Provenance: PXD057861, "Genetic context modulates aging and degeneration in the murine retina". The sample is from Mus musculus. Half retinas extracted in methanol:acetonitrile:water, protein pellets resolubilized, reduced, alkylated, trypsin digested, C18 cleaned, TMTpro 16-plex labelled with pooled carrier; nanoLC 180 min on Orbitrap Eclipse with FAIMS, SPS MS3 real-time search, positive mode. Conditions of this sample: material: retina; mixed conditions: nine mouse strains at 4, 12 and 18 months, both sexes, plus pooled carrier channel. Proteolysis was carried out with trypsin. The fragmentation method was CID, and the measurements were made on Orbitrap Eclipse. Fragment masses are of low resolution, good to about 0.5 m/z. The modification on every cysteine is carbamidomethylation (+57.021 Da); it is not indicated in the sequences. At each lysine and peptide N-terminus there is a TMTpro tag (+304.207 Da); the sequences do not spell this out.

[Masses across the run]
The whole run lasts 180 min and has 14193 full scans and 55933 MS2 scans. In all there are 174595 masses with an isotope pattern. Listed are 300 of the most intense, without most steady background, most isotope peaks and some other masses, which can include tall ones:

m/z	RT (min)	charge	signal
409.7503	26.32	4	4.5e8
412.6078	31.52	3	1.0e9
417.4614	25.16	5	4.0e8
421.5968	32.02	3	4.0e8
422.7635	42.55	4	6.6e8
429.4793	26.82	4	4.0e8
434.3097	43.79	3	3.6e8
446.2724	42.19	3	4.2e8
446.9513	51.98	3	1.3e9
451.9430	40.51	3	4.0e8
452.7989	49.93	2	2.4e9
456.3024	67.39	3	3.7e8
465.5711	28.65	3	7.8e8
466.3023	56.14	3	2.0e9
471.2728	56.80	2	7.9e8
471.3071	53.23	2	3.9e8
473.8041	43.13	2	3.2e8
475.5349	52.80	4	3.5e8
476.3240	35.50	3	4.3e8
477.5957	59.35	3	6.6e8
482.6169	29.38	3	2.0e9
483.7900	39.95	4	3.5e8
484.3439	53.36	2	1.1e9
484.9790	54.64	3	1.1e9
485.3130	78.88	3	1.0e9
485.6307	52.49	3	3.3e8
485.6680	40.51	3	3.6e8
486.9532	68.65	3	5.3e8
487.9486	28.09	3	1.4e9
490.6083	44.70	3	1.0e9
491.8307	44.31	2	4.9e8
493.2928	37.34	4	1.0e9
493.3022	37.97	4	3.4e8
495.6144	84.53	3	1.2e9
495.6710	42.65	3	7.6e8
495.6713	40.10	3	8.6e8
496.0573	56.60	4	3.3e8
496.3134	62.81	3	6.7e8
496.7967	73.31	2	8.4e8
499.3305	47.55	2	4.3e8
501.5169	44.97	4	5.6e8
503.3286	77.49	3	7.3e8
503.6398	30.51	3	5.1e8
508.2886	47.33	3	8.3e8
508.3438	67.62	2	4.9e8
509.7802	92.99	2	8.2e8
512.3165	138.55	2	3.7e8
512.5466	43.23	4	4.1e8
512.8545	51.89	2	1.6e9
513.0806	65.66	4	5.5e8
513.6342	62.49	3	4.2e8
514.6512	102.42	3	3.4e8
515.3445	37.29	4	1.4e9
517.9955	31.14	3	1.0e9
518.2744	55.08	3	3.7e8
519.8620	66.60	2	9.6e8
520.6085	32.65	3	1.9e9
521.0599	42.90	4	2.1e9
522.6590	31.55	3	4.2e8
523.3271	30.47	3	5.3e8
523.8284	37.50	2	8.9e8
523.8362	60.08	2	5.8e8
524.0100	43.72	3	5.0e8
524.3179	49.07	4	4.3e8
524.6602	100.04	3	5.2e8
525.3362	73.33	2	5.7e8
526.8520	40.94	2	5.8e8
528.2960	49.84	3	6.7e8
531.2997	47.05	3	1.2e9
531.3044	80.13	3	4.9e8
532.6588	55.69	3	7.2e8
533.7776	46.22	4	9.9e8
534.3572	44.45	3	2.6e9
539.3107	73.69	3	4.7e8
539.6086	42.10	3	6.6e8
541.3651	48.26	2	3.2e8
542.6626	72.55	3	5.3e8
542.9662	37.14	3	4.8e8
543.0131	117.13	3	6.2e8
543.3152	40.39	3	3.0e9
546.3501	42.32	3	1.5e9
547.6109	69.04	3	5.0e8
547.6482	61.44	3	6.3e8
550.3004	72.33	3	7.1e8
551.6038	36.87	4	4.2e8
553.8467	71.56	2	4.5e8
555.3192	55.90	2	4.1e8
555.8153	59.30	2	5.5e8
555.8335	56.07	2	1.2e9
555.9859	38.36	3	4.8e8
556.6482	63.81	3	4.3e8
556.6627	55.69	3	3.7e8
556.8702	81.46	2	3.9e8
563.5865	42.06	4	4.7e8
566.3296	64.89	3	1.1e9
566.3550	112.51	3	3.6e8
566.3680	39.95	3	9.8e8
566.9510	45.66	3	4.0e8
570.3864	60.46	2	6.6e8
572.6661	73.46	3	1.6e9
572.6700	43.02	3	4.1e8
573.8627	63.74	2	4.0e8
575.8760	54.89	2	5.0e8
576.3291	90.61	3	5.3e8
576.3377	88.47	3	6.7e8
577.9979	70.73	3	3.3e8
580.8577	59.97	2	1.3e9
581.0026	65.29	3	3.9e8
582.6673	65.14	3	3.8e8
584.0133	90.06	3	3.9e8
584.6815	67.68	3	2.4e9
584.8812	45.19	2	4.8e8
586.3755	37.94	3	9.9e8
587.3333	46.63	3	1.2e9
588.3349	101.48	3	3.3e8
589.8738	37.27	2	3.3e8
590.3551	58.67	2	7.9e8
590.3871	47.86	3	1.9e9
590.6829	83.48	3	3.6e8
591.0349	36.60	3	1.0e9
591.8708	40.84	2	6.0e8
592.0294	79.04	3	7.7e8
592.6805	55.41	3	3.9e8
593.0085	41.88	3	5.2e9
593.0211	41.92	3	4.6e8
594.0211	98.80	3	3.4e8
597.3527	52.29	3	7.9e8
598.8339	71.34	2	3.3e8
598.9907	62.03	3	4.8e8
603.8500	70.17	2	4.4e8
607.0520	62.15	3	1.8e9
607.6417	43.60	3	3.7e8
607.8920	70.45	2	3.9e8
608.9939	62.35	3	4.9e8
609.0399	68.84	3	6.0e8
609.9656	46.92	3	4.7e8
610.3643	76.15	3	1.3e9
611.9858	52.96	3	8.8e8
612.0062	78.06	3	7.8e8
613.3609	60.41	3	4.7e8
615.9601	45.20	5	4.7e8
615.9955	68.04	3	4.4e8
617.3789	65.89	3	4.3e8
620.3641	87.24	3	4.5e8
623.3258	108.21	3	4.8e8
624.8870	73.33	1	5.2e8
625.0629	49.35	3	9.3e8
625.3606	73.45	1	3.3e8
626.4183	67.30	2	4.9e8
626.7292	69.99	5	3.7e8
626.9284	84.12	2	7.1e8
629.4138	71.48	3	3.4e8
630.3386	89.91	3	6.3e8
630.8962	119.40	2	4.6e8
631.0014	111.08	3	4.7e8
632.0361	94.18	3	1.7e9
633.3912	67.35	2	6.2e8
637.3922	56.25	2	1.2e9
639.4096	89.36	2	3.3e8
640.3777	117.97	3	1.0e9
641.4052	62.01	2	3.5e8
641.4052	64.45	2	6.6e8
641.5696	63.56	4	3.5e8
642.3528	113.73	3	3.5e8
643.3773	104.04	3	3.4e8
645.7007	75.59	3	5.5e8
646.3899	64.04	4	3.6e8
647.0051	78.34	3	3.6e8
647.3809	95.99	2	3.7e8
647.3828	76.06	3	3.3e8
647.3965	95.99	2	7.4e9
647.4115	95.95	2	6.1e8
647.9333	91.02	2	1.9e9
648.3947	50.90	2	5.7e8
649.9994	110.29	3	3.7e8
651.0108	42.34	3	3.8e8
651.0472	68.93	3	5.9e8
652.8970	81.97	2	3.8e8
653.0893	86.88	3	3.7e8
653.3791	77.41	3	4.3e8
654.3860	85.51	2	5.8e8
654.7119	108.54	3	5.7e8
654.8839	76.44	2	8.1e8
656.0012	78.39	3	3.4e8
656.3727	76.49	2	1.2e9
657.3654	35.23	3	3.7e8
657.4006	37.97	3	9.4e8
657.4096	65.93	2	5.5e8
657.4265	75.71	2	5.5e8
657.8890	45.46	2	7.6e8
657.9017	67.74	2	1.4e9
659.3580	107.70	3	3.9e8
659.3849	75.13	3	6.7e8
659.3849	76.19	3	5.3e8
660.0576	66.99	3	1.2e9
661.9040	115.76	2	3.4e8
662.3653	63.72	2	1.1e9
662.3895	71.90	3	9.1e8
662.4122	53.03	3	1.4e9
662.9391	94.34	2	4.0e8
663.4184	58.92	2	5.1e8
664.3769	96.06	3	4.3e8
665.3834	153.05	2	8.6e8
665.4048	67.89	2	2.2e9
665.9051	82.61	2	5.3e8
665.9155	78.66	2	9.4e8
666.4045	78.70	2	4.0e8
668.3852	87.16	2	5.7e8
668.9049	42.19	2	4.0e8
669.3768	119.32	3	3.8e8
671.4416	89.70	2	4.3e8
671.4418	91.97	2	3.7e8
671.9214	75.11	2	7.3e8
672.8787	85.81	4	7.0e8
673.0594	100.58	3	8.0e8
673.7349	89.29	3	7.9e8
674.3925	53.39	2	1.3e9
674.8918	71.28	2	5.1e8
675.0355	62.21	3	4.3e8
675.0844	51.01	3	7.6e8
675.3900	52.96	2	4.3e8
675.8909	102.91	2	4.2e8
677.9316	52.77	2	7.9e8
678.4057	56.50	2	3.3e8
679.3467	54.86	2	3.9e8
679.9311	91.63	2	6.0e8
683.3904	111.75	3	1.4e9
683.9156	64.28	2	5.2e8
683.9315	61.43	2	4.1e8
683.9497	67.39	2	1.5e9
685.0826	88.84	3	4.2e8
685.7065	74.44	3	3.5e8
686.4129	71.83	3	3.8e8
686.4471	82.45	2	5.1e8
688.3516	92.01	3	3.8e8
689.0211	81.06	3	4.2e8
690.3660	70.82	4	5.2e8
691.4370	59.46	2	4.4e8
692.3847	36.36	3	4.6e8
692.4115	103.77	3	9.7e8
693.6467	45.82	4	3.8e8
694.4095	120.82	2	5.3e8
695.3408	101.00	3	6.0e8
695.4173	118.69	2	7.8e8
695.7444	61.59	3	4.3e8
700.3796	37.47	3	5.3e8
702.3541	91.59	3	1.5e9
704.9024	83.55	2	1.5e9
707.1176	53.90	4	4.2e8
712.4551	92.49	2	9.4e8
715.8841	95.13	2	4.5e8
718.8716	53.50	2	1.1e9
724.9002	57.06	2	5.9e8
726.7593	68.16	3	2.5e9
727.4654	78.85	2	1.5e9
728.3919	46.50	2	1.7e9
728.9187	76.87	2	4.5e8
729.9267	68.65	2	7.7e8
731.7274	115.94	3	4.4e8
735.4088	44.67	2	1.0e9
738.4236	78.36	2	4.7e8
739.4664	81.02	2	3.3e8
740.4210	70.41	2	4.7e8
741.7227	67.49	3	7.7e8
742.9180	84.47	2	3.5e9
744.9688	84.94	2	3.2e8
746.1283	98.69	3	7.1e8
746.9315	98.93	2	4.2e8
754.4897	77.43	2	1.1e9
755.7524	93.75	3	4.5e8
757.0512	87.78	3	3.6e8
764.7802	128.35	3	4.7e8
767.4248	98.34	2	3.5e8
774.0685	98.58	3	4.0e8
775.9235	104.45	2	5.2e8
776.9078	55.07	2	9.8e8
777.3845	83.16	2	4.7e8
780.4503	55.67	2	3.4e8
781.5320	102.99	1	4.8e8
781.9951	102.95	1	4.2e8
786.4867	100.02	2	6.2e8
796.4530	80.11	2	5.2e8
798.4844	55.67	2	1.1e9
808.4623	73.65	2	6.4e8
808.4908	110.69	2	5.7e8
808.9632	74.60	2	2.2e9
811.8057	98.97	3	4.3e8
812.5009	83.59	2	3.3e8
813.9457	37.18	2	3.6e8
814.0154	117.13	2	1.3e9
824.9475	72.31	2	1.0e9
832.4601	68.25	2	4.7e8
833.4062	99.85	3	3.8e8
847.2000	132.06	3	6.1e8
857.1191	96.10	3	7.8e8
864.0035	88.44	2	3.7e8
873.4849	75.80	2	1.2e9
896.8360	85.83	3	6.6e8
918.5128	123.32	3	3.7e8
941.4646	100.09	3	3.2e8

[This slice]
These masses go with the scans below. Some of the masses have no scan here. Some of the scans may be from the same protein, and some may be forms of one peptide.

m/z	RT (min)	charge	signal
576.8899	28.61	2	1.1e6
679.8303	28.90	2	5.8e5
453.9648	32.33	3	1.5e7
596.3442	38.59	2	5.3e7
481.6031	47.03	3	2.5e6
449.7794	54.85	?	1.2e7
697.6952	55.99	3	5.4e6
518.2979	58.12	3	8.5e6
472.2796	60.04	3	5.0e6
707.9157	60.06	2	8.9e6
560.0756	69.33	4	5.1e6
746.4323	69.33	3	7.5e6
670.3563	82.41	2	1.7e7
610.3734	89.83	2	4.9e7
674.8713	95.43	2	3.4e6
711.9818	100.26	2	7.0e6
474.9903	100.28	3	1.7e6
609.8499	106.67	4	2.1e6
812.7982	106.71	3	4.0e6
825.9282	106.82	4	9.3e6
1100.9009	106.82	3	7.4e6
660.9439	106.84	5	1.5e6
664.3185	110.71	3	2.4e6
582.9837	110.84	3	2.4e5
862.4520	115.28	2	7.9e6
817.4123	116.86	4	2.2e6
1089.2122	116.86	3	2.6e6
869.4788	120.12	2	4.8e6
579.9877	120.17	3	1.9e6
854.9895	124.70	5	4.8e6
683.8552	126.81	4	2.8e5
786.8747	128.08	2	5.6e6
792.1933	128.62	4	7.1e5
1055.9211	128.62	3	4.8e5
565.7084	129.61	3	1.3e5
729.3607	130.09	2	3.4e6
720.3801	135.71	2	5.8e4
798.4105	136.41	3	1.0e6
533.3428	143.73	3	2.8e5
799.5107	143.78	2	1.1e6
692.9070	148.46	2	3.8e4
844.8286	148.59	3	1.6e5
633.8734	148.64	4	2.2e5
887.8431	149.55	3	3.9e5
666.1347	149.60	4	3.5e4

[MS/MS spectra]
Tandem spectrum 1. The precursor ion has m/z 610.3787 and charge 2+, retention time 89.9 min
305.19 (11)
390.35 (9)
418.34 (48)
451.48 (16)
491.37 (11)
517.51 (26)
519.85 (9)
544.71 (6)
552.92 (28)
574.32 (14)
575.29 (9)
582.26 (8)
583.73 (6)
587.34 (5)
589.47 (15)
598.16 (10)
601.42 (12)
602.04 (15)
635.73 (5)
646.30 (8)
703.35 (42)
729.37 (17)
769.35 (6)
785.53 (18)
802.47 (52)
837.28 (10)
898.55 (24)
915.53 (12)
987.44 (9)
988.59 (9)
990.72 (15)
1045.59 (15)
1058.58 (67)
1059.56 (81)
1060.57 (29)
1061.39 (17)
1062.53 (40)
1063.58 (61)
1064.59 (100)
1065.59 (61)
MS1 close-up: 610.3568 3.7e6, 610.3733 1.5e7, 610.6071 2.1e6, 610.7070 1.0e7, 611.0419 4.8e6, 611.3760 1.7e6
Candidates:
* LVGPGGIFR (confidence 99%)
What each peak is: {"802.47": "y8", "418.34": "b1", "703.35": "y7", "517.51": "b2", "898.55": "b7", "785.53": "b6", "1045.59": "b8", "574.32": "b3", "601.42": "p-H2O^2", "305.19": "y2-NH3", "390.35": "a1", "646.30": "y6"}

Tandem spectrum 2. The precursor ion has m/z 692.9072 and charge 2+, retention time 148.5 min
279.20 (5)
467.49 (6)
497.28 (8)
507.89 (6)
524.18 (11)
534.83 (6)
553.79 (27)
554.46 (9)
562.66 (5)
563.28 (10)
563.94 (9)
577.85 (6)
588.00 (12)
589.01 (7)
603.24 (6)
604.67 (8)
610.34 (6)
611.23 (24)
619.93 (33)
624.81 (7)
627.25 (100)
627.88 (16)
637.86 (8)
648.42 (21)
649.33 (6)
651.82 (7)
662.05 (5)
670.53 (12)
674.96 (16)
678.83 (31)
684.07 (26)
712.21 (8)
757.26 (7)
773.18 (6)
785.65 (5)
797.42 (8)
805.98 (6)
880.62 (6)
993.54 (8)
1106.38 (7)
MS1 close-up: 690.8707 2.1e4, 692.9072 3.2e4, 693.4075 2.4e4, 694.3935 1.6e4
Candidates:
* YIESPVLFL (confidence 99%)
What each peak is: {"674.96": "y6", "588.00": "y5", "563.28": "b2-H2O", "993.54": "b6", "797.42": "b4", "1106.38": "b7", "279.20": "y2"}

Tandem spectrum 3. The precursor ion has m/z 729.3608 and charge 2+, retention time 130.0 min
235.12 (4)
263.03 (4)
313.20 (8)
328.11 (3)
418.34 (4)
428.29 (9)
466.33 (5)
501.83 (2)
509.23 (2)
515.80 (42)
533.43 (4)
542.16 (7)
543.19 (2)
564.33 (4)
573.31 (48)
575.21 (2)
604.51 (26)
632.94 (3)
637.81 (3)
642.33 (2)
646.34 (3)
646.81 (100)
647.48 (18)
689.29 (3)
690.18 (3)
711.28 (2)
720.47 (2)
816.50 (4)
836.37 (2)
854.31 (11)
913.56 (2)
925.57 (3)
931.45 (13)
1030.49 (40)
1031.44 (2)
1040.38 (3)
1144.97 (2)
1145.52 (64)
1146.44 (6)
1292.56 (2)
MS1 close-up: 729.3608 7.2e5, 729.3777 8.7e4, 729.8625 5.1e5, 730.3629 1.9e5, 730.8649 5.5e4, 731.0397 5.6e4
Candidates:
* LDAPDDVDFF (confidence 99%)
What each peak is: {"1145.52": "b8", "1030.49": "b7", "604.51": "b3", "931.45": "b6", "854.31": "y7", "428.29": "y3", "313.20": "y2", "1146.44": "b8 13C", "533.43": "b2", "816.50": "b5", "418.34": "b1", "925.57": "y8", "1040.38": "y9", "836.37": "y7-H2O", "1031.44": "b7 13C", "642.33": "y5", "1292.56": "b9", "913.56": "b6-H2O", "509.23": "y4-H2O"}

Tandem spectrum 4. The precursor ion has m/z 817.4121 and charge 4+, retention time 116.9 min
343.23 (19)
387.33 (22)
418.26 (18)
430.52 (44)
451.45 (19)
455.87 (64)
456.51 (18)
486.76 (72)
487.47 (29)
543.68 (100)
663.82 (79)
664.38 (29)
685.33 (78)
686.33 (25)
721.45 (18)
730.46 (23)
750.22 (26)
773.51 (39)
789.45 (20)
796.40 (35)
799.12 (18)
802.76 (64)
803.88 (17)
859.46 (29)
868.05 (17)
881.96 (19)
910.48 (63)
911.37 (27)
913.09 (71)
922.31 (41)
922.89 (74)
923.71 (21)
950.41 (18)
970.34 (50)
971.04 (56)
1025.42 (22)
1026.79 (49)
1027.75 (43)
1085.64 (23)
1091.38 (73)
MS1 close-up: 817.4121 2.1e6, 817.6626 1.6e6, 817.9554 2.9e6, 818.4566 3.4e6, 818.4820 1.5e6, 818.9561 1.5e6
Candidates:
* AEPQELLQLDGYTVDYTDPQPGLEGGR as its M+1 isotope (confidence 90%)
What each peak is: {"685.33": "y7", "1091.38": "y20^2", "913.09": "y17^2", "802.76": "y15^2", "455.87": "y9^2", "910.48": "y9", "970.34": "y18^2", "1026.79": "y19^2", "859.46": "b5", "911.37": "y9 13C", "686.33": "y7 13C", "730.46": "b4", "1085.64": "b7", "1025.42": "y10", "343.23": "y7^2", "881.96": "b13^2", "418.26": "y4", "721.45": "b10^2"}

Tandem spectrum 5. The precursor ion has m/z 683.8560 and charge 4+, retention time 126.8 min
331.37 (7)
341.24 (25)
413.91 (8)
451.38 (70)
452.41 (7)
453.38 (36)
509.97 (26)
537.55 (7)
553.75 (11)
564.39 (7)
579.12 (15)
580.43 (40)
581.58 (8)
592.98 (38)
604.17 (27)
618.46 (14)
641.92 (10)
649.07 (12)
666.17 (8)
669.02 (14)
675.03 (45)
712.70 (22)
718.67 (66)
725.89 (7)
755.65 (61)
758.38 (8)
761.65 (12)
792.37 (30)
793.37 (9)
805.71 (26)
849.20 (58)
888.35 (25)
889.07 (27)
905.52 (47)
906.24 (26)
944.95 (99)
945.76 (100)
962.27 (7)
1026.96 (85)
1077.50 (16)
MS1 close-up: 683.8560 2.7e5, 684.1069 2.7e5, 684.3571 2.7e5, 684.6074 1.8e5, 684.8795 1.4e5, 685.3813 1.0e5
Candidates:
* SGDPMILSCLMEHLYTEK (confidence 99%)
What each peak is: {"944.95": "b14^2", "1026.96": "b15^2", "451.38": "y1", "755.65": "b11^2", "905.52": "b6", "580.43": "y2", "792.37": "b5", "509.97": "b7^2", "341.24": "y3^2", "888.35": "b13^2", "793.37": "b5 13C", "581.58": "y2 13C", "331.37": "b4^2", "452.41": "y1 13C", "962.27": "y13-H2O^2", "564.39": "b3"}

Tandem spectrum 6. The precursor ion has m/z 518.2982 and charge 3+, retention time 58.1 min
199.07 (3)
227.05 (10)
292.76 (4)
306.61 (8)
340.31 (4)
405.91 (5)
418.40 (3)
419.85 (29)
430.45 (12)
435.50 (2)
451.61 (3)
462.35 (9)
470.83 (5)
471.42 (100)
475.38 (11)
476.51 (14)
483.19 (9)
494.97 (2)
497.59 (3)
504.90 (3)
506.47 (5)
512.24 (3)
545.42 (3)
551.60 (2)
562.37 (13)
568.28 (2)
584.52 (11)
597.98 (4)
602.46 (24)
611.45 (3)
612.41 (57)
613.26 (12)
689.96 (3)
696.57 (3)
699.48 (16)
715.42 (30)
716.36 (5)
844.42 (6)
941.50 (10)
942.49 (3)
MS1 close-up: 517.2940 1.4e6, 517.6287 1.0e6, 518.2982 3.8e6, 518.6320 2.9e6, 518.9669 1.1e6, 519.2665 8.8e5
Candidates:
* LGHPEIGDAIAR (confidence 99%)
What each peak is: {"471.42": "y9^2", "612.41": "b3", "715.42": "y7", "419.85": "b5^2", "602.46": "y6", "476.51": "b6^2", "562.37": "b8^2", "430.45": "y4", "613.26": "b3 13C", "475.38": "b2", "941.50": "y9", "462.35": "y9-H2O^2", "844.42": "y8", "716.36": "y7 13C", "292.76": "y6-H2O^2", "597.98": "b9^2", "545.42": "y5", "504.90": "b7^2", "418.40": "b1", "942.49": "y9 13C", "689.96": "b11^2", "568.28": "y11^2"}

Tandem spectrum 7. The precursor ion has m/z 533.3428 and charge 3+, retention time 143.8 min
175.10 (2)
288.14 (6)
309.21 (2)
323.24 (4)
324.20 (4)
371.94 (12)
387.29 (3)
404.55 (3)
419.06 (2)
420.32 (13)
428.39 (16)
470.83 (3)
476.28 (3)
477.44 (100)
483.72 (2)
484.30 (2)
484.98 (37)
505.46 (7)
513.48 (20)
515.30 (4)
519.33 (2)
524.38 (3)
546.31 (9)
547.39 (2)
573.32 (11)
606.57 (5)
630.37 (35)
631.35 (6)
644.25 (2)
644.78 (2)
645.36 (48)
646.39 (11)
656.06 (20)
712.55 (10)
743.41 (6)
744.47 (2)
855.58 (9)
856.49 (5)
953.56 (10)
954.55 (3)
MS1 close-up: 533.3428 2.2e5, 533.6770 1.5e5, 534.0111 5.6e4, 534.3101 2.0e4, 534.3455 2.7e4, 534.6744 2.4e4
Candidates:
* LAGVPLIGWVLR (confidence 99%)
What each peak is: {"477.44": "y8^2", "645.36": "b4", "484.98": "b7^2", "630.37": "y5", "656.06": "b10^2", "513.48": "b8^2", "428.39": "b6^2", "371.94": "b5^2 or y6^2", "573.32": "y4", "646.39": "b4 13C", "953.56": "y8", "712.55": "b11^2", "546.31": "b3", "855.58": "b6", "743.41": "y6", "288.14": "y2", "631.35": "y5 13C", "606.57": "b9^2", "387.29": "y3", "954.55": "y8 13C", "744.47": "y6 13C", "547.39": "b3 13C", "175.10": "y1"}

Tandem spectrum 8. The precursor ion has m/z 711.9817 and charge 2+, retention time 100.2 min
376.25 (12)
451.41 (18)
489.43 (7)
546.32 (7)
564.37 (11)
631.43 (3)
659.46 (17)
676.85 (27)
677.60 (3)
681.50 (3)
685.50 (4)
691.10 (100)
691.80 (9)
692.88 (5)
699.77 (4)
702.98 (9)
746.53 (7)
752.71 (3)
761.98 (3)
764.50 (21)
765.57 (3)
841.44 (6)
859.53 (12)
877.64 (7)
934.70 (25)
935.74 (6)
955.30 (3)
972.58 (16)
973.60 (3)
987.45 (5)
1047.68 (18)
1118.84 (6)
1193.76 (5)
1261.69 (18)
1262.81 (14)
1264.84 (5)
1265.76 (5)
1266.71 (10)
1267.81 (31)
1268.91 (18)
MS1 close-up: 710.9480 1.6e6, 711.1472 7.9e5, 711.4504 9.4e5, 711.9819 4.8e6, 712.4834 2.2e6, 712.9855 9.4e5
Candidates:
* AIGISLLK (confidence 98%)
What each peak is: {"934.70": "y6", "764.50": "y4", "451.41": "y1", "1047.68": "y7", "659.46": "b4", "972.58": "b7", "859.53": "b6", "376.25": "b1", "564.37": "y2", "702.98": "p-H2O^2", "489.43": "b2", "877.64": "y5", "546.32": "b3", "841.44": "b6-H2O", "935.74": "y6 13C", "631.43": "a4", "677.60": "y3", "765.57": "y4 13C", "973.60": "b7 13C"}

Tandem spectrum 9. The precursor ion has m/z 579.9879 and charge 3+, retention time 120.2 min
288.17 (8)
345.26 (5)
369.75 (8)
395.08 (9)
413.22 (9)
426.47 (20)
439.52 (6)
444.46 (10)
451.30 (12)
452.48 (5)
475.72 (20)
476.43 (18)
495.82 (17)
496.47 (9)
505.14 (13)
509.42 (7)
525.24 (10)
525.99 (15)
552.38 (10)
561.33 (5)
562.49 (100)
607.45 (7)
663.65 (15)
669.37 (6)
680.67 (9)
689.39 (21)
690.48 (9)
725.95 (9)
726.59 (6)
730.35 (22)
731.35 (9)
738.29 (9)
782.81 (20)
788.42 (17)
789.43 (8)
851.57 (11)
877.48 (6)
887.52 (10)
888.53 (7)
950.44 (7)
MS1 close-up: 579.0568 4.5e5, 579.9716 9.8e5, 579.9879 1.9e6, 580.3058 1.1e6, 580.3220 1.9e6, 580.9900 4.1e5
Candidates:
* CSWLVVQCLLR (confidence 99%)
What each peak is: {"689.39": "y5", "475.72": "b5^2", "788.42": "y6", "851.57": "b4", "552.38": "b2", "525.24": "b6^2", "444.46": "y7^2", "887.52": "y7", "725.95": "b9^2", "690.48": "y5 13C", "395.08": "y6^2", "738.29": "b3", "789.43": "y6 13C", "288.17": "y2", "369.75": "b3^2", "950.44": "b5", "888.53": "y7 13C", "669.37": "b8^2", "561.33": "y4", "345.26": "y5^2"}

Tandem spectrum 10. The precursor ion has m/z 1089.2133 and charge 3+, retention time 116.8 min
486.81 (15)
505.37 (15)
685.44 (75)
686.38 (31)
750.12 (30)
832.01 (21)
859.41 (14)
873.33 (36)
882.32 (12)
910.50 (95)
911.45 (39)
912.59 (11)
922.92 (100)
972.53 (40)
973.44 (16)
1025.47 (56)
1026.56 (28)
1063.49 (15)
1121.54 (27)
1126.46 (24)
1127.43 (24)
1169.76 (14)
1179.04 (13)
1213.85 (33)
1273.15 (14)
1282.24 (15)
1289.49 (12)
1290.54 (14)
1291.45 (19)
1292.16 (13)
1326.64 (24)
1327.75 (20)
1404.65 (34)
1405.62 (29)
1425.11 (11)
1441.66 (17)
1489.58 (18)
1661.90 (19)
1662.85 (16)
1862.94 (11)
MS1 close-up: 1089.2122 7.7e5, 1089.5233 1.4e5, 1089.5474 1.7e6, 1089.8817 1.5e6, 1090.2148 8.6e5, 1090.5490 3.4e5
Candidates:
* AEPQELLQLDGYTVDYTDPQPGLEGGR (confidence 99%)
What each peak is: {"922.92": "b14-H2O^2", "910.50": "y9", "685.44": "y7", "1025.47": "y10", "972.53": "b6", "911.45": "y9 13C", "873.33": "b13-H2O^2", "1404.65": "y13", "1213.85": "b8", "686.38": "y7 13C", "750.12": "b11^2", "1405.62": "y13 13C", "1026.56": "y10 13C", "1121.54": "b17^2", "1326.64": "b9", "1126.46": "y11", "1327.75": "b9 13C", "1661.90": "b12", "1291.45": "b20^2", "1489.58": "b24^2", "1441.66": "b10", "1662.85": "b12 13C", "973.44": "b6 13C", "505.37": "b2", "1282.24": "b20-H2O^2", "486.81": "b6^2", "1169.76": "b18-H2O^2", "859.41": "b5", "1179.04": "b18^2", "882.32": "b13^2", "1289.49": "y12", "1425.11": "b23^2"}

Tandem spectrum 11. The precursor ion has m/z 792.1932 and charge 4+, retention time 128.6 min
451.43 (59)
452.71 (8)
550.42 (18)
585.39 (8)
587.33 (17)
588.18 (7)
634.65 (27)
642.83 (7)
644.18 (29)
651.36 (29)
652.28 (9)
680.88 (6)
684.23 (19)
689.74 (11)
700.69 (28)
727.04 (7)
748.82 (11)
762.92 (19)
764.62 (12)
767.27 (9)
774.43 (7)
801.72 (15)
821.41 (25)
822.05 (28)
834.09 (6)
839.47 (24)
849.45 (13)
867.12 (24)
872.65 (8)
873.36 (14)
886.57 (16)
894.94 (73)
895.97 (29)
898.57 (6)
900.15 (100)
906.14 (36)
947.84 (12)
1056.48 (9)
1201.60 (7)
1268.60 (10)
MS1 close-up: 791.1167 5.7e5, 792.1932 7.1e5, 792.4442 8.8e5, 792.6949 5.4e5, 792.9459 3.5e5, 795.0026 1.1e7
Candidates:
* LSQESPQVLLNQFPCENLLTVK (confidence 90%)
What each peak is: {"894.94": "b13^2", "451.43": "y1", "651.36": "y3", "700.69": "b10^2", "821.41": "b12^2 or a5", "550.42": "y2", "849.45": "b5", "764.62": "y4", "689.74": "y9^2", "1056.48": "b7-H2O", "652.28": "y3 13C", "1201.60": "b18^2"}

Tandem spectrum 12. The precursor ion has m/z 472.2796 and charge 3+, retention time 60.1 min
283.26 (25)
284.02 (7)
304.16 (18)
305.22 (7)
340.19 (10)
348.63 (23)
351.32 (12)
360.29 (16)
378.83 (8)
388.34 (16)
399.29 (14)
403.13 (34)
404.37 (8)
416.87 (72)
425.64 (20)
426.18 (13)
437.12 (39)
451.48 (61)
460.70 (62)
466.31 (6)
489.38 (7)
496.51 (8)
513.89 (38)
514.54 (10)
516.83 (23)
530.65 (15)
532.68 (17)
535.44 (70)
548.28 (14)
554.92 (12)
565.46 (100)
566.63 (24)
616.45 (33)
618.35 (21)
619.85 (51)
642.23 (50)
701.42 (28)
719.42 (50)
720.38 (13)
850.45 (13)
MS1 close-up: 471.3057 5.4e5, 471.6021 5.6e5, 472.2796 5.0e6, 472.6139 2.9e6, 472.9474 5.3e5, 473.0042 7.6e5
Candidates:
* ALETMNK (confidence 85%)
* other (confidence 15%)
What each peak is: {"565.46": "y2", "416.87": "b5-H2O^2", "451.48": "y1", "719.42": "b4", "701.42": "b4-H2O", "283.26": "y2^2", "566.63": "y2 13C", "618.35": "b3", "425.64": "b5^2", "360.29": "b4^2", "399.29": "y4^2", "548.28": "y2-NH3", "850.45": "b5", "720.38": "b4 13C", "351.32": "b4-H2O^2", "489.38": "b2", "466.31": "p-H2O^3"}

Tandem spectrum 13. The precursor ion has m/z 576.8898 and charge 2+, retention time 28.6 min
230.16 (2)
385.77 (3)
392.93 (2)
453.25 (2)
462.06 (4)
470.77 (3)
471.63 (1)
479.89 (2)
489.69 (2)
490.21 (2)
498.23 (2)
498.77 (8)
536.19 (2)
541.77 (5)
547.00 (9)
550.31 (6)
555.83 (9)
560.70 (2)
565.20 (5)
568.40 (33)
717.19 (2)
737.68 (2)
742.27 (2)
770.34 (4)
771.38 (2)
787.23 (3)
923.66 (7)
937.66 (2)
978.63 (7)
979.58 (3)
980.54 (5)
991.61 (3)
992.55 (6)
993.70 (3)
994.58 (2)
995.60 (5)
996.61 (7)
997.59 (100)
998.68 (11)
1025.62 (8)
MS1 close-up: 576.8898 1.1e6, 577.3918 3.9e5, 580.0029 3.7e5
Candidates: not identified

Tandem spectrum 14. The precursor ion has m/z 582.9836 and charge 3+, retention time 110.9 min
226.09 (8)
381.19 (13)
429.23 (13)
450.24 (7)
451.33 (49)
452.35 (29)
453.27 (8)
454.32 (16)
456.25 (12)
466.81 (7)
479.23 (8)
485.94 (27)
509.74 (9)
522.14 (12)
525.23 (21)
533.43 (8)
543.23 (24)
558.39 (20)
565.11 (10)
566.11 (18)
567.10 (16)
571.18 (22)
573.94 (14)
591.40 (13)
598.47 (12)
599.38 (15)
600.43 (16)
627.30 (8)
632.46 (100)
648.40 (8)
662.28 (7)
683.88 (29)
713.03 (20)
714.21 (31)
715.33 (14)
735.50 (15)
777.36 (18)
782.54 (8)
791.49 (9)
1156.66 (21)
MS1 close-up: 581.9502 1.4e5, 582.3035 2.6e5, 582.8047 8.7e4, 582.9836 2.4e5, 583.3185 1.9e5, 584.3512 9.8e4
Candidates:
* GGNVPQLDAPISQF (confidence 90%)
What each peak is: {"632.46": "b4", "683.88": "b11^2", "485.94": "b7^2", "543.23": "b8^2", "1156.66": "b9", "777.36": "y7", "381.19": "y3", "429.23": "b6^2", "591.40": "y5", "791.49": "b13^2", "782.54": "b13-H2O^2", "533.43": "b3", "627.30": "b10^2", "662.28": "y6"}

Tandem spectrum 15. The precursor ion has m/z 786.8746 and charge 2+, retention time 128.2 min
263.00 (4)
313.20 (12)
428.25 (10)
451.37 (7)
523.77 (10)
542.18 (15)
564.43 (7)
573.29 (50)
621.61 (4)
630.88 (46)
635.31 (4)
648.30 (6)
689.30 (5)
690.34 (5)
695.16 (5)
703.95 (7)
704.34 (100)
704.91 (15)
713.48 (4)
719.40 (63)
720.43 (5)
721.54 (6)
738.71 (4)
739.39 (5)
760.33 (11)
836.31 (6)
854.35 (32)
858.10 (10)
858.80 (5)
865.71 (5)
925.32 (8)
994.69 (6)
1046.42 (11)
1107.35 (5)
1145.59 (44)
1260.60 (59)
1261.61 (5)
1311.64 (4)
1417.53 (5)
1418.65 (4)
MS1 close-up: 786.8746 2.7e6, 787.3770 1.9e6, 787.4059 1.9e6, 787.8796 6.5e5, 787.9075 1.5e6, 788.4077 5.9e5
Relative to scan 3, the neutral mass is about 115.03 Da heavier. The peaks in common include that scan's y2, y3, y7 and y8. Shifted by that mass: scan 3's b2 to 648.30 (b3 here), b3 to 719.40 (b4 here), b6 to 1046.42 (b7 here), b7 to 1145.59 (b8 here), b8 to 1260.60 (b9 here).
Candidates:
* DLDAPDDVDFF (confidence 99%)
What each peak is: {"719.40": "b4", "1260.60": "b9", "1145.59": "b8", "854.35": "y7", "313.20": "y2", "1046.42": "b7", "428.25": "y3", "925.32": "y8", "648.30": "b3", "836.31": "y7-H2O", "739.39": "y6-H2O", "1261.61": "b9 13C", "720.43": "b4 13C"}

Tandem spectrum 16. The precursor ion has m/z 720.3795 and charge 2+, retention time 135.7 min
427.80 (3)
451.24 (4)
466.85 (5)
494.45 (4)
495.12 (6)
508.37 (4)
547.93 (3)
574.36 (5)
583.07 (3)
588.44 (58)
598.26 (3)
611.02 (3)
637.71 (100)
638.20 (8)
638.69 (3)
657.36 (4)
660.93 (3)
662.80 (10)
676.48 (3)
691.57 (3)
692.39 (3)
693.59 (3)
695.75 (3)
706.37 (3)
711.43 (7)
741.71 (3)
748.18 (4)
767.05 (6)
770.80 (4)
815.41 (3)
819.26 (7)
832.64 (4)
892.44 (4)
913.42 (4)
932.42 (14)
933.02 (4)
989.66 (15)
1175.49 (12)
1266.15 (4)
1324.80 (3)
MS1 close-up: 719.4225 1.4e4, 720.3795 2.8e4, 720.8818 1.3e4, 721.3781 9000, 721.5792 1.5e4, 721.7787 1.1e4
Candidates:
* GADEAALGWVF (confidence 99%)
What each peak is: {"989.66": "b8", "932.42": "b7", "1175.49": "b9", "711.43": "p-H2O^2", "819.26": "b6", "892.44": "y8", "748.18": "b5", "451.24": "y3", "508.37": "y4"}

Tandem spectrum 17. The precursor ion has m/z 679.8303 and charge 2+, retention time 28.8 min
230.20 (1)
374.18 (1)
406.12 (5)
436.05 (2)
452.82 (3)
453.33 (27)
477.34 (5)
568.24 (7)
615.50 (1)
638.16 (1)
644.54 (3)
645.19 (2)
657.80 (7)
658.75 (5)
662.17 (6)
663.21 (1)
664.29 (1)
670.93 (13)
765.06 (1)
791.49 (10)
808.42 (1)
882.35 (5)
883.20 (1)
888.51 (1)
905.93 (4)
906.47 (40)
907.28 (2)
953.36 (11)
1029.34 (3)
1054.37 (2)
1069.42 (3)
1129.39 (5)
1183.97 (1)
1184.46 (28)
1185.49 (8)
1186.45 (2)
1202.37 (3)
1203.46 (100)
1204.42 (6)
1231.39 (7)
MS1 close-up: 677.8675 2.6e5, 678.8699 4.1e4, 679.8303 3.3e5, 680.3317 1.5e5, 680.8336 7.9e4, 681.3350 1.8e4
Candidates:
* TAGQEDYDR (confidence 99%)
What each peak is: {"906.47": "b6", "1184.46": "b8", "453.33": "y3", "670.93": "p-H2O^2", "953.36": "y8", "791.49": "b5", "1185.49": "b8 13C", "568.24": "y4", "662.17": "b4", "882.35": "y7", "406.12": "b1", "1069.42": "b7", "644.54": "b4-H2O", "645.19": "b4-NH3", "436.05": "y3-NH3", "907.28": "b6 13C", "888.51": "b6-H2O", "663.21": "b4 13C", "883.20": "y7 13C"}

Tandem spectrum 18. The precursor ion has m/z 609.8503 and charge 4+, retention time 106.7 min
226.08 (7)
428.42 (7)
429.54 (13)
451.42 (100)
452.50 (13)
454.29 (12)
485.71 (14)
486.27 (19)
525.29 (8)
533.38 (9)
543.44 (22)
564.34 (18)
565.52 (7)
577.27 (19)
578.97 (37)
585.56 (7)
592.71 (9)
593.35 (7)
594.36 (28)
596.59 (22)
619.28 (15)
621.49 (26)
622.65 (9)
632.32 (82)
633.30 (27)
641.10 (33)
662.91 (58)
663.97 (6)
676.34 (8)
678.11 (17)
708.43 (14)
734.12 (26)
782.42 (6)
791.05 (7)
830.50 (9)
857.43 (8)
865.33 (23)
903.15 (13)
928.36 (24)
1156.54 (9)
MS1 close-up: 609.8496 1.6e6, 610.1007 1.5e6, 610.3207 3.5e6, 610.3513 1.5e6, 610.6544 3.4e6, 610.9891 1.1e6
Relative to scan 14, this peptide measures about 689.44 Da heavier. Shared peaks include scan 14's b3, b4, b8^2 and b9.
Candidates:
* GGNVPQLDAPISQFSGLK (confidence 99%)
What each peak is: {"451.42": "y1", "632.32": "b4", "578.97": "b9^2", "641.10": "y9^2", "633.30": "b4 13C", "621.49": "y3", "734.12": "y11^2", "865.33": "b14^2", "543.44": "b8^2", "564.34": "y2", "708.43": "y4", "452.50": "y1 13C", "903.15": "y14^2", "622.65": "y3 13C", "1156.54": "b9", "533.38": "b3", "857.43": "b6", "676.34": "y10^2", "428.42": "y5^2", "226.08": "y1^2", "565.52": "y2 13C", "782.42": "b13-H2O^2"}

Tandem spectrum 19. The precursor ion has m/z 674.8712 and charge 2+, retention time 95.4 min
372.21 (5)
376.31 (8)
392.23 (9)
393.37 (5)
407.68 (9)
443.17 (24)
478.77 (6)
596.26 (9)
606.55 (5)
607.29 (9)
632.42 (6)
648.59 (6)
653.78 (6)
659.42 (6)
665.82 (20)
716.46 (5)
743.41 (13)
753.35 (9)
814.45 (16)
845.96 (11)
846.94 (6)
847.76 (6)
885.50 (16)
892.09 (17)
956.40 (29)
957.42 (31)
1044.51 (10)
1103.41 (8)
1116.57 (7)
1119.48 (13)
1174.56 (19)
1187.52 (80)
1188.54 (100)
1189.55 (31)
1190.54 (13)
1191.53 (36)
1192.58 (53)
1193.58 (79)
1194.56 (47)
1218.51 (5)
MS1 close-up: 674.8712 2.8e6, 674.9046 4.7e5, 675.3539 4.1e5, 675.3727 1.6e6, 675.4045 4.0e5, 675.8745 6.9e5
Candidates:
* SGFFAAAFAR (confidence 99%)
What each peak is: {"957.42": "y9", "956.40": "b7", "665.82": "p-H2O^2", "1174.56": "b9", "885.50": "b6", "814.45": "b5", "743.41": "b4", "753.35": "y7", "392.23": "b1", "596.26": "b3", "1103.41": "b8"}

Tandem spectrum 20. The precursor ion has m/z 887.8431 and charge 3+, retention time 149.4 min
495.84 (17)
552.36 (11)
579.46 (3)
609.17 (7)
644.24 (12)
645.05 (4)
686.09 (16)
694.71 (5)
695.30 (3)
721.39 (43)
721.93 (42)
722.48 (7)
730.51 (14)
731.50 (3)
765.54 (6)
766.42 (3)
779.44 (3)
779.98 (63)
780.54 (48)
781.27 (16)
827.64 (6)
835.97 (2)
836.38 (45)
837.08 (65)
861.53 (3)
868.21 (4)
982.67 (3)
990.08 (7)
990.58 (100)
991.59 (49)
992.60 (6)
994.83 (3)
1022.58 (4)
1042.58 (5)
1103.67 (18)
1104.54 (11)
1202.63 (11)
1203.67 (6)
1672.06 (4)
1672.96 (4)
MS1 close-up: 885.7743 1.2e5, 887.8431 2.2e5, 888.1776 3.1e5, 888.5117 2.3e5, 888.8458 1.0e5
Candidates:
* EIADLGEALATAVIPQWQK (confidence 90%)
What each peak is: {"990.58": "y5", "779.98": "y11^2 or b13^2", "991.59": "y5 13C", "836.38": "b14^2", "721.39": "b12-H2O^2", "1103.67": "y6 or b8", "495.84": "y5^2", "686.09": "b11-H2O^2", "730.51": "b12^2", "644.24": "b10^2", "552.36": "y6^2 or b8^2", "1202.63": "y7", "609.17": "b9^2", "827.64": "b14-H2O^2", "765.54": "y3", "1203.67": "y7 13C", "1672.06": "b14", "1672.96": "b14 13C", "1022.58": "y16^2", "579.46": "y2", "766.42": "y3 13C"}

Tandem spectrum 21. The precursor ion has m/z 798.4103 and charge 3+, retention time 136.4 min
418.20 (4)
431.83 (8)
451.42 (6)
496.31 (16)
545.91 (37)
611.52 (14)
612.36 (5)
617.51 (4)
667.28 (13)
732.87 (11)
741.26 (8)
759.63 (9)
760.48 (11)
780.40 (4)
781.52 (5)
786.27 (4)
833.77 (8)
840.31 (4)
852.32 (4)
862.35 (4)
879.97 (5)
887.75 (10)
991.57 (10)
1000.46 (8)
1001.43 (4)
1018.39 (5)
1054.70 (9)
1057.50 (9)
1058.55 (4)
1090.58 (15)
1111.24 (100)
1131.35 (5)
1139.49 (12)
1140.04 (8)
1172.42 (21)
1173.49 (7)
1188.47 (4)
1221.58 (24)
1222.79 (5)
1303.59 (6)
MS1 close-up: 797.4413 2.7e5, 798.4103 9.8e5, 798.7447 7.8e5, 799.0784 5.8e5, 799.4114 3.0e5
Candidates:
* ITGTNAEVMPAQWEFQIGP (confidence 90%)
What each peak is: {"1111.24": "b17^2", "545.91": "b8^2", "1221.58": "b9", "1172.42": "y10", "496.31": "b7^2", "1090.58": "b8", "611.52": "b9^2", "1139.49": "b18^2", "991.57": "b7", "1054.70": "b16^2", "1057.50": "y9-H2O", "759.63": "b12^2", "431.83": "b6^2", "1173.49": "y10 13C", "1303.59": "y11", "1058.55": "y9-H2O 13C", "862.35": "b6", "418.20": "b1", "852.32": "b13^2"}

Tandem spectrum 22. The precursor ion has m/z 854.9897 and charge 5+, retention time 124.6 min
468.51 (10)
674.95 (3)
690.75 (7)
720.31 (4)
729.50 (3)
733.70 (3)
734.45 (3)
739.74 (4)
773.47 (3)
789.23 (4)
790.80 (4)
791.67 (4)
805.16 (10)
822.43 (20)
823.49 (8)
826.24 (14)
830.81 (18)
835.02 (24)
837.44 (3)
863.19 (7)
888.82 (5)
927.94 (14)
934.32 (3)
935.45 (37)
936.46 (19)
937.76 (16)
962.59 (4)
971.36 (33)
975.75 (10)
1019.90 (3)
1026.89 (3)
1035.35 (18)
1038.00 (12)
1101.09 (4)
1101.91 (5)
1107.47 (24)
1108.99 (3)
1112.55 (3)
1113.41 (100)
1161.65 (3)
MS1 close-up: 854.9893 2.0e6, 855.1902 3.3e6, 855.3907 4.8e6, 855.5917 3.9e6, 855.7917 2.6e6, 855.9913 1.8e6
Candidates:
* CVEELPEWNFDGSSTFQSEGSNSDMYLHPVAMFR (confidence 90%)
What each peak is: {"935.45": "b5", "971.36": "y17^2", "822.43": "b4", "936.46": "b5 13C", "1035.35": "y18^2", "937.76": "y25^3", "975.75": "y26^3", "468.51": "b5^2", "805.16": "b10^2", "823.49": "b4 13C", "720.31": "y6", "1161.65": "b7"}

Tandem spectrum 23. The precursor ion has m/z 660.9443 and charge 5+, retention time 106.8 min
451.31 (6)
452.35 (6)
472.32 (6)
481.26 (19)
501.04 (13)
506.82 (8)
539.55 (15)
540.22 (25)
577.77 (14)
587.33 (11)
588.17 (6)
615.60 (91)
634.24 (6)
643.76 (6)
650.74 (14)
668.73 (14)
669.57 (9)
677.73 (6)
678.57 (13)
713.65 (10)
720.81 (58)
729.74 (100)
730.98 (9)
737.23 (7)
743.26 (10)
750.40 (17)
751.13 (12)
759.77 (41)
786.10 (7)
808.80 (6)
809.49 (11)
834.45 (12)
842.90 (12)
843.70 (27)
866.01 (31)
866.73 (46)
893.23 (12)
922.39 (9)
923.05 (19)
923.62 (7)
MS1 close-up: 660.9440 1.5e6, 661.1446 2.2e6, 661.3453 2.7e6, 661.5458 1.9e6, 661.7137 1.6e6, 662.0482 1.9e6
Candidates:
* ADHQPLTEASYVNLPTIALCNTDSPLR (confidence 90%)
What each peak is: {"729.74": "y13^2", "759.77": "b11^2", "866.01": "b13^2", "842.90": "y15^2", "587.33": "y5", "922.39": "b14^2", "786.10": "y14^2", "472.32": "y4", "634.24": "b9^2"}

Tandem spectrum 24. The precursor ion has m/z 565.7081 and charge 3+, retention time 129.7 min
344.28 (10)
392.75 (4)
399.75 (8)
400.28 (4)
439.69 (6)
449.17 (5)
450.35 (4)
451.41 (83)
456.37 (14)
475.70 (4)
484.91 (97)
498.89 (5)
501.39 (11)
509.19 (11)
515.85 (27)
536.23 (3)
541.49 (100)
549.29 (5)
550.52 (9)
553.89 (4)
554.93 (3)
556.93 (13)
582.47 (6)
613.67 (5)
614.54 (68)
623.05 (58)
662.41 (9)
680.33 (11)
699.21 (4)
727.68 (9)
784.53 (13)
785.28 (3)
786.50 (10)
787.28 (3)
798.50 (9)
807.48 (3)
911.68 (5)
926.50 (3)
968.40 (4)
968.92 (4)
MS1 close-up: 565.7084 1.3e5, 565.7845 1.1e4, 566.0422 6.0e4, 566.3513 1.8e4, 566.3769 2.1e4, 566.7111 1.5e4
Candidates:
* LLPAVLGLYK (confidence 99%)
What each peak is: {"541.49": "b8^2", "484.91": "b7^2", "451.41": "y1", "614.54": "y2", "623.05": "b9^2", "456.37": "b6^2", "784.53": "y4", "727.68": "y3", "798.50": "b5", "399.75": "b5^2", "498.89": "y6^2", "911.68": "b6"}

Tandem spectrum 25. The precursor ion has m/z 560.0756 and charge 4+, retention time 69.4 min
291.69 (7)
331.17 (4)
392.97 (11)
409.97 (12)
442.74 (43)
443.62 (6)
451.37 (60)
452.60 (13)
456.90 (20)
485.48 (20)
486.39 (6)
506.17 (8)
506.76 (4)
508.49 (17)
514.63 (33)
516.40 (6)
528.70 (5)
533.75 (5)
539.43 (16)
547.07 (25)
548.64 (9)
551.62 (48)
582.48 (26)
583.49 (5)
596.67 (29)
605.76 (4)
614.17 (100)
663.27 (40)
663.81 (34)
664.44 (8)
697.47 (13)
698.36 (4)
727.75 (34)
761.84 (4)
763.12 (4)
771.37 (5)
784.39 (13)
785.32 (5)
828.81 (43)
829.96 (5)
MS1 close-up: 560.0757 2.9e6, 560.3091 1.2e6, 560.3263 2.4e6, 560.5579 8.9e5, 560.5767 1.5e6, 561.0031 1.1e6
Candidates:
* KFGDAVVQSDMK (confidence 99%)
What each peak is: {"614.17": "b6^2", "451.37": "y1", "442.74": "b2^2", "828.81": "b10^2", "663.27": "b7^2", "727.75": "b8^2", "582.48": "y2", "547.07": "y7-H2O^2", "456.90": "y5^2", "697.47": "y3", "784.39": "y4", "392.97": "y4^2", "506.17": "y6^2", "291.69": "y2^2", "583.49": "y2 13C", "785.32": "y4 13C", "698.36": "y3 13C"}

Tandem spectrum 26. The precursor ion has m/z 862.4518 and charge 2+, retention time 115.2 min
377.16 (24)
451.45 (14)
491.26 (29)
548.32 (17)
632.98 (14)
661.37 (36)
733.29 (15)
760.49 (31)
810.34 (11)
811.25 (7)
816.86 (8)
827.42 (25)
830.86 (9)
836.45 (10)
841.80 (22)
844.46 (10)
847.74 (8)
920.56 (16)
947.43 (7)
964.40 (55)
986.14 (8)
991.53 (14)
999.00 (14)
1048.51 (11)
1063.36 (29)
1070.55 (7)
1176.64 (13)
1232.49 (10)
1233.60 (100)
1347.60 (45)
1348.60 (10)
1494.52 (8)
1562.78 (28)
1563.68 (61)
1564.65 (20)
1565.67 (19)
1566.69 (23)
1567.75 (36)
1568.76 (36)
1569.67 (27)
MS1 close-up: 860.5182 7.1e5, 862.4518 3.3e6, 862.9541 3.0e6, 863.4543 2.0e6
Candidates:
* WGLVCAGLADMAR (confidence 99%)
What each peak is: {"1233.60": "y12", "964.40": "y9", "1347.60": "b10", "661.37": "b3", "760.49": "b4", "1063.36": "y10", "491.26": "b1", "377.16": "y3", "548.32": "b2", "920.56": "b5", "733.29": "y7", "991.53": "b6", "1176.64": "y11", "1048.51": "b7", "1348.60": "b10 13C", "947.43": "y9-NH3"}

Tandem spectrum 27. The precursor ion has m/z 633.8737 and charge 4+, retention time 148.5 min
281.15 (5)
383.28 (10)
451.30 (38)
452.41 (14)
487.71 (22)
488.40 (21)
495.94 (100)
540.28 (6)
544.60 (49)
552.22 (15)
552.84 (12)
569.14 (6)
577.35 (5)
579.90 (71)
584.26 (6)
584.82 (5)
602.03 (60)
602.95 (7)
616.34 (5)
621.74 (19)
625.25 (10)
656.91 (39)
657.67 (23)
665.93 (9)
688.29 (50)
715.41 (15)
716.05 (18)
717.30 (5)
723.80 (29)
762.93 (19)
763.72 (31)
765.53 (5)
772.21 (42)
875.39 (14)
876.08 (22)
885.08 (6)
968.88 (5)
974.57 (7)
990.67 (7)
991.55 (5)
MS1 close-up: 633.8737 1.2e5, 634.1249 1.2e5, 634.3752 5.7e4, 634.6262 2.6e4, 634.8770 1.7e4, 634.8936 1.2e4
Relative to scan 20, this peptide measures about 129.04 Da lighter. Recurring here: that scan's y3, y5 and y5^2. Shifted by that mass, divided by the ion's charge: that scan's b9^2 to 544.60 (b8^2 here), b10^2 to 579.90 (b9^2 here), b12^2 to 665.93 (b11^2 here), b14^2 to 772.21 (b13^2 here).
Candidates:
* IADLGEALATAVIPQWQK (confidence 99%)
What each peak is: {"495.94": "y5^2", "579.90": "b9^2", "602.03": "y7^2", "688.29": "y9^2", "544.60": "b8^2", "772.21": "b13^2", "656.91": "b11-H2O^2", "451.30": "y1", "723.80": "y10^2", "762.93": "b13-H2O^2", "715.41": "b12^2", "552.22": "y6^2", "452.41": "y1 13C", "383.28": "y3^2", "665.93": "b11^2", "990.67": "y5", "974.57": "b7", "765.53": "y3", "991.55": "y5 13C"}

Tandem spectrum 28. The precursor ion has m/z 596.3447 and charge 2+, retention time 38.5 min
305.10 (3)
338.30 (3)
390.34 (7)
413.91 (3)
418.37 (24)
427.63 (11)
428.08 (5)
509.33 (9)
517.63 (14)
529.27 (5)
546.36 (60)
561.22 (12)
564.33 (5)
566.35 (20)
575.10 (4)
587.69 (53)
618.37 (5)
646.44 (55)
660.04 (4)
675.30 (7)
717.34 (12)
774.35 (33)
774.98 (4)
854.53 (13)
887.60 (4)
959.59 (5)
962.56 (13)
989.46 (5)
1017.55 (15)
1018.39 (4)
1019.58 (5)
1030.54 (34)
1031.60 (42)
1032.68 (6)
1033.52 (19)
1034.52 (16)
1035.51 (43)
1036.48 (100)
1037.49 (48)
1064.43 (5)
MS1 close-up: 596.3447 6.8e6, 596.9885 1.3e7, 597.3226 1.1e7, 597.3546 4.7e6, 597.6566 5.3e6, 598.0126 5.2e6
Candidates:
* IVEAHYR (confidence 99%)
What each peak is: {"546.36": "y4", "646.44": "b3", "587.69": "p-H2O^2", "774.35": "y6", "418.37": "b1", "1017.55": "b6", "854.53": "b5", "717.34": "b4", "509.33": "b6^2", "675.30": "y5", "390.34": "a1", "529.27": "y4-NH3", "618.37": "a3", "1018.39": "b6 13C"}

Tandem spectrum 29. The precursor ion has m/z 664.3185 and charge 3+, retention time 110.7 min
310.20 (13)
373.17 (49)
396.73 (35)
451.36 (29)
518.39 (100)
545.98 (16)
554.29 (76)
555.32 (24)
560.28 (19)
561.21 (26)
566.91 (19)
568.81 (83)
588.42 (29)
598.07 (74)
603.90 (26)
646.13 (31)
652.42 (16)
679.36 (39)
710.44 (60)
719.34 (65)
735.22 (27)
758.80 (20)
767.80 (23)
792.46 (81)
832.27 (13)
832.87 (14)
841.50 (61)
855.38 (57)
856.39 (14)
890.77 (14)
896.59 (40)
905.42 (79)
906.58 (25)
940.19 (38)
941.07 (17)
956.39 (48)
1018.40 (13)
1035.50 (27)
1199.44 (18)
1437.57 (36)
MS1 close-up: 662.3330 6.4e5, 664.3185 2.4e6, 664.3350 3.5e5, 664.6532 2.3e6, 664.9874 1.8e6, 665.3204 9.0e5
Candidates:
* TCLLNETGDEPFQY (confidence 99%)
What each peak is: {"518.39": "b6^2", "568.81": "b7^2", "792.46": "b4", "905.42": "b13^2", "554.29": "y4", "719.34": "b10^2", "841.50": "b12^2", "710.44": "b10-H2O^2", "855.38": "y7", "956.39": "y8", "896.59": "b13-H2O^2", "679.36": "b3", "1437.57": "b10", "396.73": "b4^2", "588.42": "b8-H2O^2", "1035.50": "b6", "555.32": "y4 13C", "767.80": "b11^2", "758.80": "b11-H2O^2", "560.28": "b7-H2O^2 or b7-NH3^2", "1199.44": "y10", "856.39": "y7 13C", "832.87": "b12-H2O^2 or b12-NH3^2", "310.20": "y2"}

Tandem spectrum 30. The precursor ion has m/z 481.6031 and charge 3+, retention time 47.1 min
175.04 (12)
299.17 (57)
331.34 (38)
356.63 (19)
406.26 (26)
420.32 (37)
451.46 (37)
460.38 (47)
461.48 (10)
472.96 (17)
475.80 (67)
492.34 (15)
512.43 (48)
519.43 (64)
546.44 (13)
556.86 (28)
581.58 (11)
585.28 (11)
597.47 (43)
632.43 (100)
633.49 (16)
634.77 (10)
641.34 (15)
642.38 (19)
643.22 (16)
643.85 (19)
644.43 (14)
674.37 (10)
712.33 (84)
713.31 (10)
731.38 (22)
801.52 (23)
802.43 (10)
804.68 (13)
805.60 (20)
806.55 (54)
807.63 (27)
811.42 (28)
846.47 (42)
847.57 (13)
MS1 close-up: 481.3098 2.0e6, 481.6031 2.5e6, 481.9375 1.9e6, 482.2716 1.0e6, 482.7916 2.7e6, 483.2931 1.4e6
Candidates:
* DVLVDHEGVR (confidence 99%)
What each peak is: {"632.43": "b3", "712.33": "y6", "475.80": "p-H2O^3", "519.43": "b2", "299.17": "y5^2", "512.43": "y9^2", "460.38": "y4", "597.47": "y5", "846.47": "b5", "331.34": "y3", "420.32": "b1", "556.86": "b7^2", "811.42": "y7", "406.26": "y7^2", "731.38": "b4", "356.63": "y6^2", "633.49": "b3 13C", "492.34": "b6^2", "847.57": "b5 13C", "175.04": "y1", "585.28": "b8^2", "634.77": "b9^2", "713.31": "y6 13C", "461.48": "y4 13C"}

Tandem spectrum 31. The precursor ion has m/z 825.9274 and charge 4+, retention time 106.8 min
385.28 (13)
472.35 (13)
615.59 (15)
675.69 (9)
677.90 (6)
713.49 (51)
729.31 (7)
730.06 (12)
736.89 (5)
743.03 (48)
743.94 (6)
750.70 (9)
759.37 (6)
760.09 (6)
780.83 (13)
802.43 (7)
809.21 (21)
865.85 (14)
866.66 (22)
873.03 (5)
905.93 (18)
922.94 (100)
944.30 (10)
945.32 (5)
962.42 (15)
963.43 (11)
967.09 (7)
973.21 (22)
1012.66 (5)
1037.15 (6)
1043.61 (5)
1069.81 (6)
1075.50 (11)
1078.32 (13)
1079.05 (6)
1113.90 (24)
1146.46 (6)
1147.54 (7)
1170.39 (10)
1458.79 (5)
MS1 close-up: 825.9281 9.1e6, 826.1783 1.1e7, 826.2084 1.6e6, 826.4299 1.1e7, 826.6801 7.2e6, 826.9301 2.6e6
Same neutral mass as scan 23, in a different charge state and at about the same time. Shared peaks include that scan's b11^2, b13^2, y4 and y13^2.
Candidates:
* ADHQPLTEASYVNLPTIALCNTDSPLR (confidence 90%)
What each peak is: {"922.94": "b14^2", "1113.90": "b18^2", "809.21": "b12^2", "962.42": "y8", "865.85": "b13^2", "385.28": "y3", "1078.32": "b17^2", "472.35": "y4", "1075.50": "y9", "963.43": "y8 13C", "1170.39": "b19^2", "802.43": "y7", "729.31": "y13^2", "677.90": "b10^2", "1146.46": "y10", "759.37": "b11^2", "1012.66": "b16-H2O^2", "1458.79": "b24^2"}

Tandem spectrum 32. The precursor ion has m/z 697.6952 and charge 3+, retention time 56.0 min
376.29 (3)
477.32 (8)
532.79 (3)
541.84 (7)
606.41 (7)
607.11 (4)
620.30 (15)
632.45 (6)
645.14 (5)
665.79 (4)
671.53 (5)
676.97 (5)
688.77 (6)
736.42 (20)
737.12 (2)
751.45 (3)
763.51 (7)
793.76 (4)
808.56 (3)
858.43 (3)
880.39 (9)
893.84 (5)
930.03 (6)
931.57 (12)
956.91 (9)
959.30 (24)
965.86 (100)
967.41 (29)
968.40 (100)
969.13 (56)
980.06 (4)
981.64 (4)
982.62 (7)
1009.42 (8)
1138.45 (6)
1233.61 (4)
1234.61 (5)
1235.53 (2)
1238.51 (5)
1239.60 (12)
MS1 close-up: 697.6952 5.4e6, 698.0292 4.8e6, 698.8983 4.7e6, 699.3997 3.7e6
Candidates:
* AEDMEEEQAFKR (confidence 99%)
What each peak is: {"959.30": "b11^2", "736.42": "y9^2 or y3-H2O", "620.30": "b3", "880.39": "b5", "477.32": "a2 or y5^2", "1009.42": "b6", "606.41": "y7^2", "541.84": "y6^2", "1138.45": "b7", "858.43": "y11^2", "376.29": "b1", "808.56": "y4-NH3", "751.45": "b4"}

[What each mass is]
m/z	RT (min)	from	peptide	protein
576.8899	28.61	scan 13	not assigned	-
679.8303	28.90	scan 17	TAGQEDYDR	Rhoa (or a close relative)
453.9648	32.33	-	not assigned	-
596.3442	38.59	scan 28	IVEAHYR	Glul
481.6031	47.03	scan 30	DVLVDHEGVR	QNG1
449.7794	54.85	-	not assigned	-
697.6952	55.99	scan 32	AEDMEEEQAFKR	Hnrnpk
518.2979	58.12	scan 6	LGHPEIGDAIAR	Fdps
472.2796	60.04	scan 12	ALETMNK	Myef2
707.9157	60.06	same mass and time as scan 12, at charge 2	ALETMNK	Myef2
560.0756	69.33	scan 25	KFGDAVVQSDMK	Hspa1a (or a close relative)
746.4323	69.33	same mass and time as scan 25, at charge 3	KFGDAVVQSDMK	Hspa1a (or a close relative)
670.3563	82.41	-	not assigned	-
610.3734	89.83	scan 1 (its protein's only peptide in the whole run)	LVGPGGIFR	Cdhr1 (rests on one peptide)
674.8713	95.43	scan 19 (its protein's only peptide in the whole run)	SGFFAAAFAR	Tbcc (rests on one peptide)
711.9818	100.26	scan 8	AIGISLLK	Cmas
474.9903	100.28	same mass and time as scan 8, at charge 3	AIGISLLK	Cmas
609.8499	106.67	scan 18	GGNVPQLDAPISQFSGLK	Cadps
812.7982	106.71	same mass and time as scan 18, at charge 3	GGNVPQLDAPISQFSGLK	Cadps
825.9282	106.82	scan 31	ADHQPLTEASYVNLPTIALCNTDSPLR	Rpsa
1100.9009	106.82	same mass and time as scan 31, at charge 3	ADHQPLTEASYVNLPTIALCNTDSPLR	Rpsa
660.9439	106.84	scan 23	ADHQPLTEASYVNLPTIALCNTDSPLR	Rpsa
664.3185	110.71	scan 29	TCLLNETGDEPFQY	Glul
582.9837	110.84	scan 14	GGNVPQLDAPISQF	Cadps
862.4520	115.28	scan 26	WGLVCAGLADMAR	Mpc2
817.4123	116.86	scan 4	AEPQELLQLDGYTVDYTDPQPGLEGGR as its M+1 isotope	Cadps
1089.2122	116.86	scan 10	AEPQELLQLDGYTVDYTDPQPGLEGGR	Cadps
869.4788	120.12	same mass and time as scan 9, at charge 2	CSWLVVQCLLR	Fdps
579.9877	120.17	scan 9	CSWLVVQCLLR	Fdps
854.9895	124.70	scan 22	CVEELPEWNFDGSSTFQSEGSNSDMYLHPVAMFR	Glul
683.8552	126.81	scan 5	SGDPMILSCLMEHLYTEK	Glg1
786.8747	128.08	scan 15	DLDAPDDVDFF	Srrt
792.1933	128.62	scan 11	LSQESPQVLLNQFPCENLLTVK	Ttll12
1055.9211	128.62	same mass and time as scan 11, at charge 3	LSQESPQVLLNQFPCENLLTVK	Ttll12
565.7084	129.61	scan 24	LLPAVLGLYK	Mroh1
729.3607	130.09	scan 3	LDAPDDVDFF	Srrt
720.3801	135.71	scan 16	GADEAALGWVF	QNG1
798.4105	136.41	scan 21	ITGTNAEVMPAQWEFQIGP	Glul
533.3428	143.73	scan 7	LAGVPLIGWVLR	Cmas
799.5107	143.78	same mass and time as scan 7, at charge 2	LAGVPLIGWVLR	Cmas
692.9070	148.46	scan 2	YIESPVLFL	Ttll12
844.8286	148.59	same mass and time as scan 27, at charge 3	IADLGEALATAVIPQWQK	Aars1
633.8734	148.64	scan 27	IADLGEALATAVIPQWQK	Aars1
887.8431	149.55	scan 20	EIADLGEALATAVIPQWQK	Aars1
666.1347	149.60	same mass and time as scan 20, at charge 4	EIADLGEALATAVIPQWQK	Aars1

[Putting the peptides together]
- Scans 2 and 11: 2 peptides of Tubulin--tyrosine ligase-like protein 12 (Ttll12, Q3UDE2). These scans cover residues 342-363 and 447-455 of its 639 residues.
- Scans 3 and 15: 2 peptides of Serrate RNA effector molecule homolog (Srrt, Q99MR6). These scans cover residues 865-875 of its 875 residues.
- Scans 4, 10, 14 and 18: 3 peptides of Calcium-dependent secretion activator 1 (Cadps, Q80TJ1). These scans cover residues 562-588 and 640-657 of its 1355 residues.
- Scans 6 and 9: 2 peptides of Farnesyl pyrophosphate synthase (Fdps, Q920E5). These scans cover residues 33-44 and 267-277 of its 353 residues.
- Scans 7 and 8: 2 peptides of N-acylneuraminate cytidylyltransferase (Cmas, Q99KK2). These scans cover residues 64-75 and 306-313 of its 432 residues.
- Scans 16 and 30: 2 peptides of Queuosine 5'-phosphate N-glycosylase/hydrolase (QNG1, G3X8U3). These scans cover residues 20-29 and 57-67 of its 338 residues.
- Scans 20 and 27: 2 peptides of Alanine--tRNA ligase, cytoplasmic (Aars1, Q8BGQ7). These scans cover residues 794-812 of its 968 residues.
- Scans 21, 22, 28 and 29: 4 peptides of Glutamine synthetase (Glul, P15105). These scans cover residues 53-86, 175-181, 190-208 and 358-371 of its 373 residues.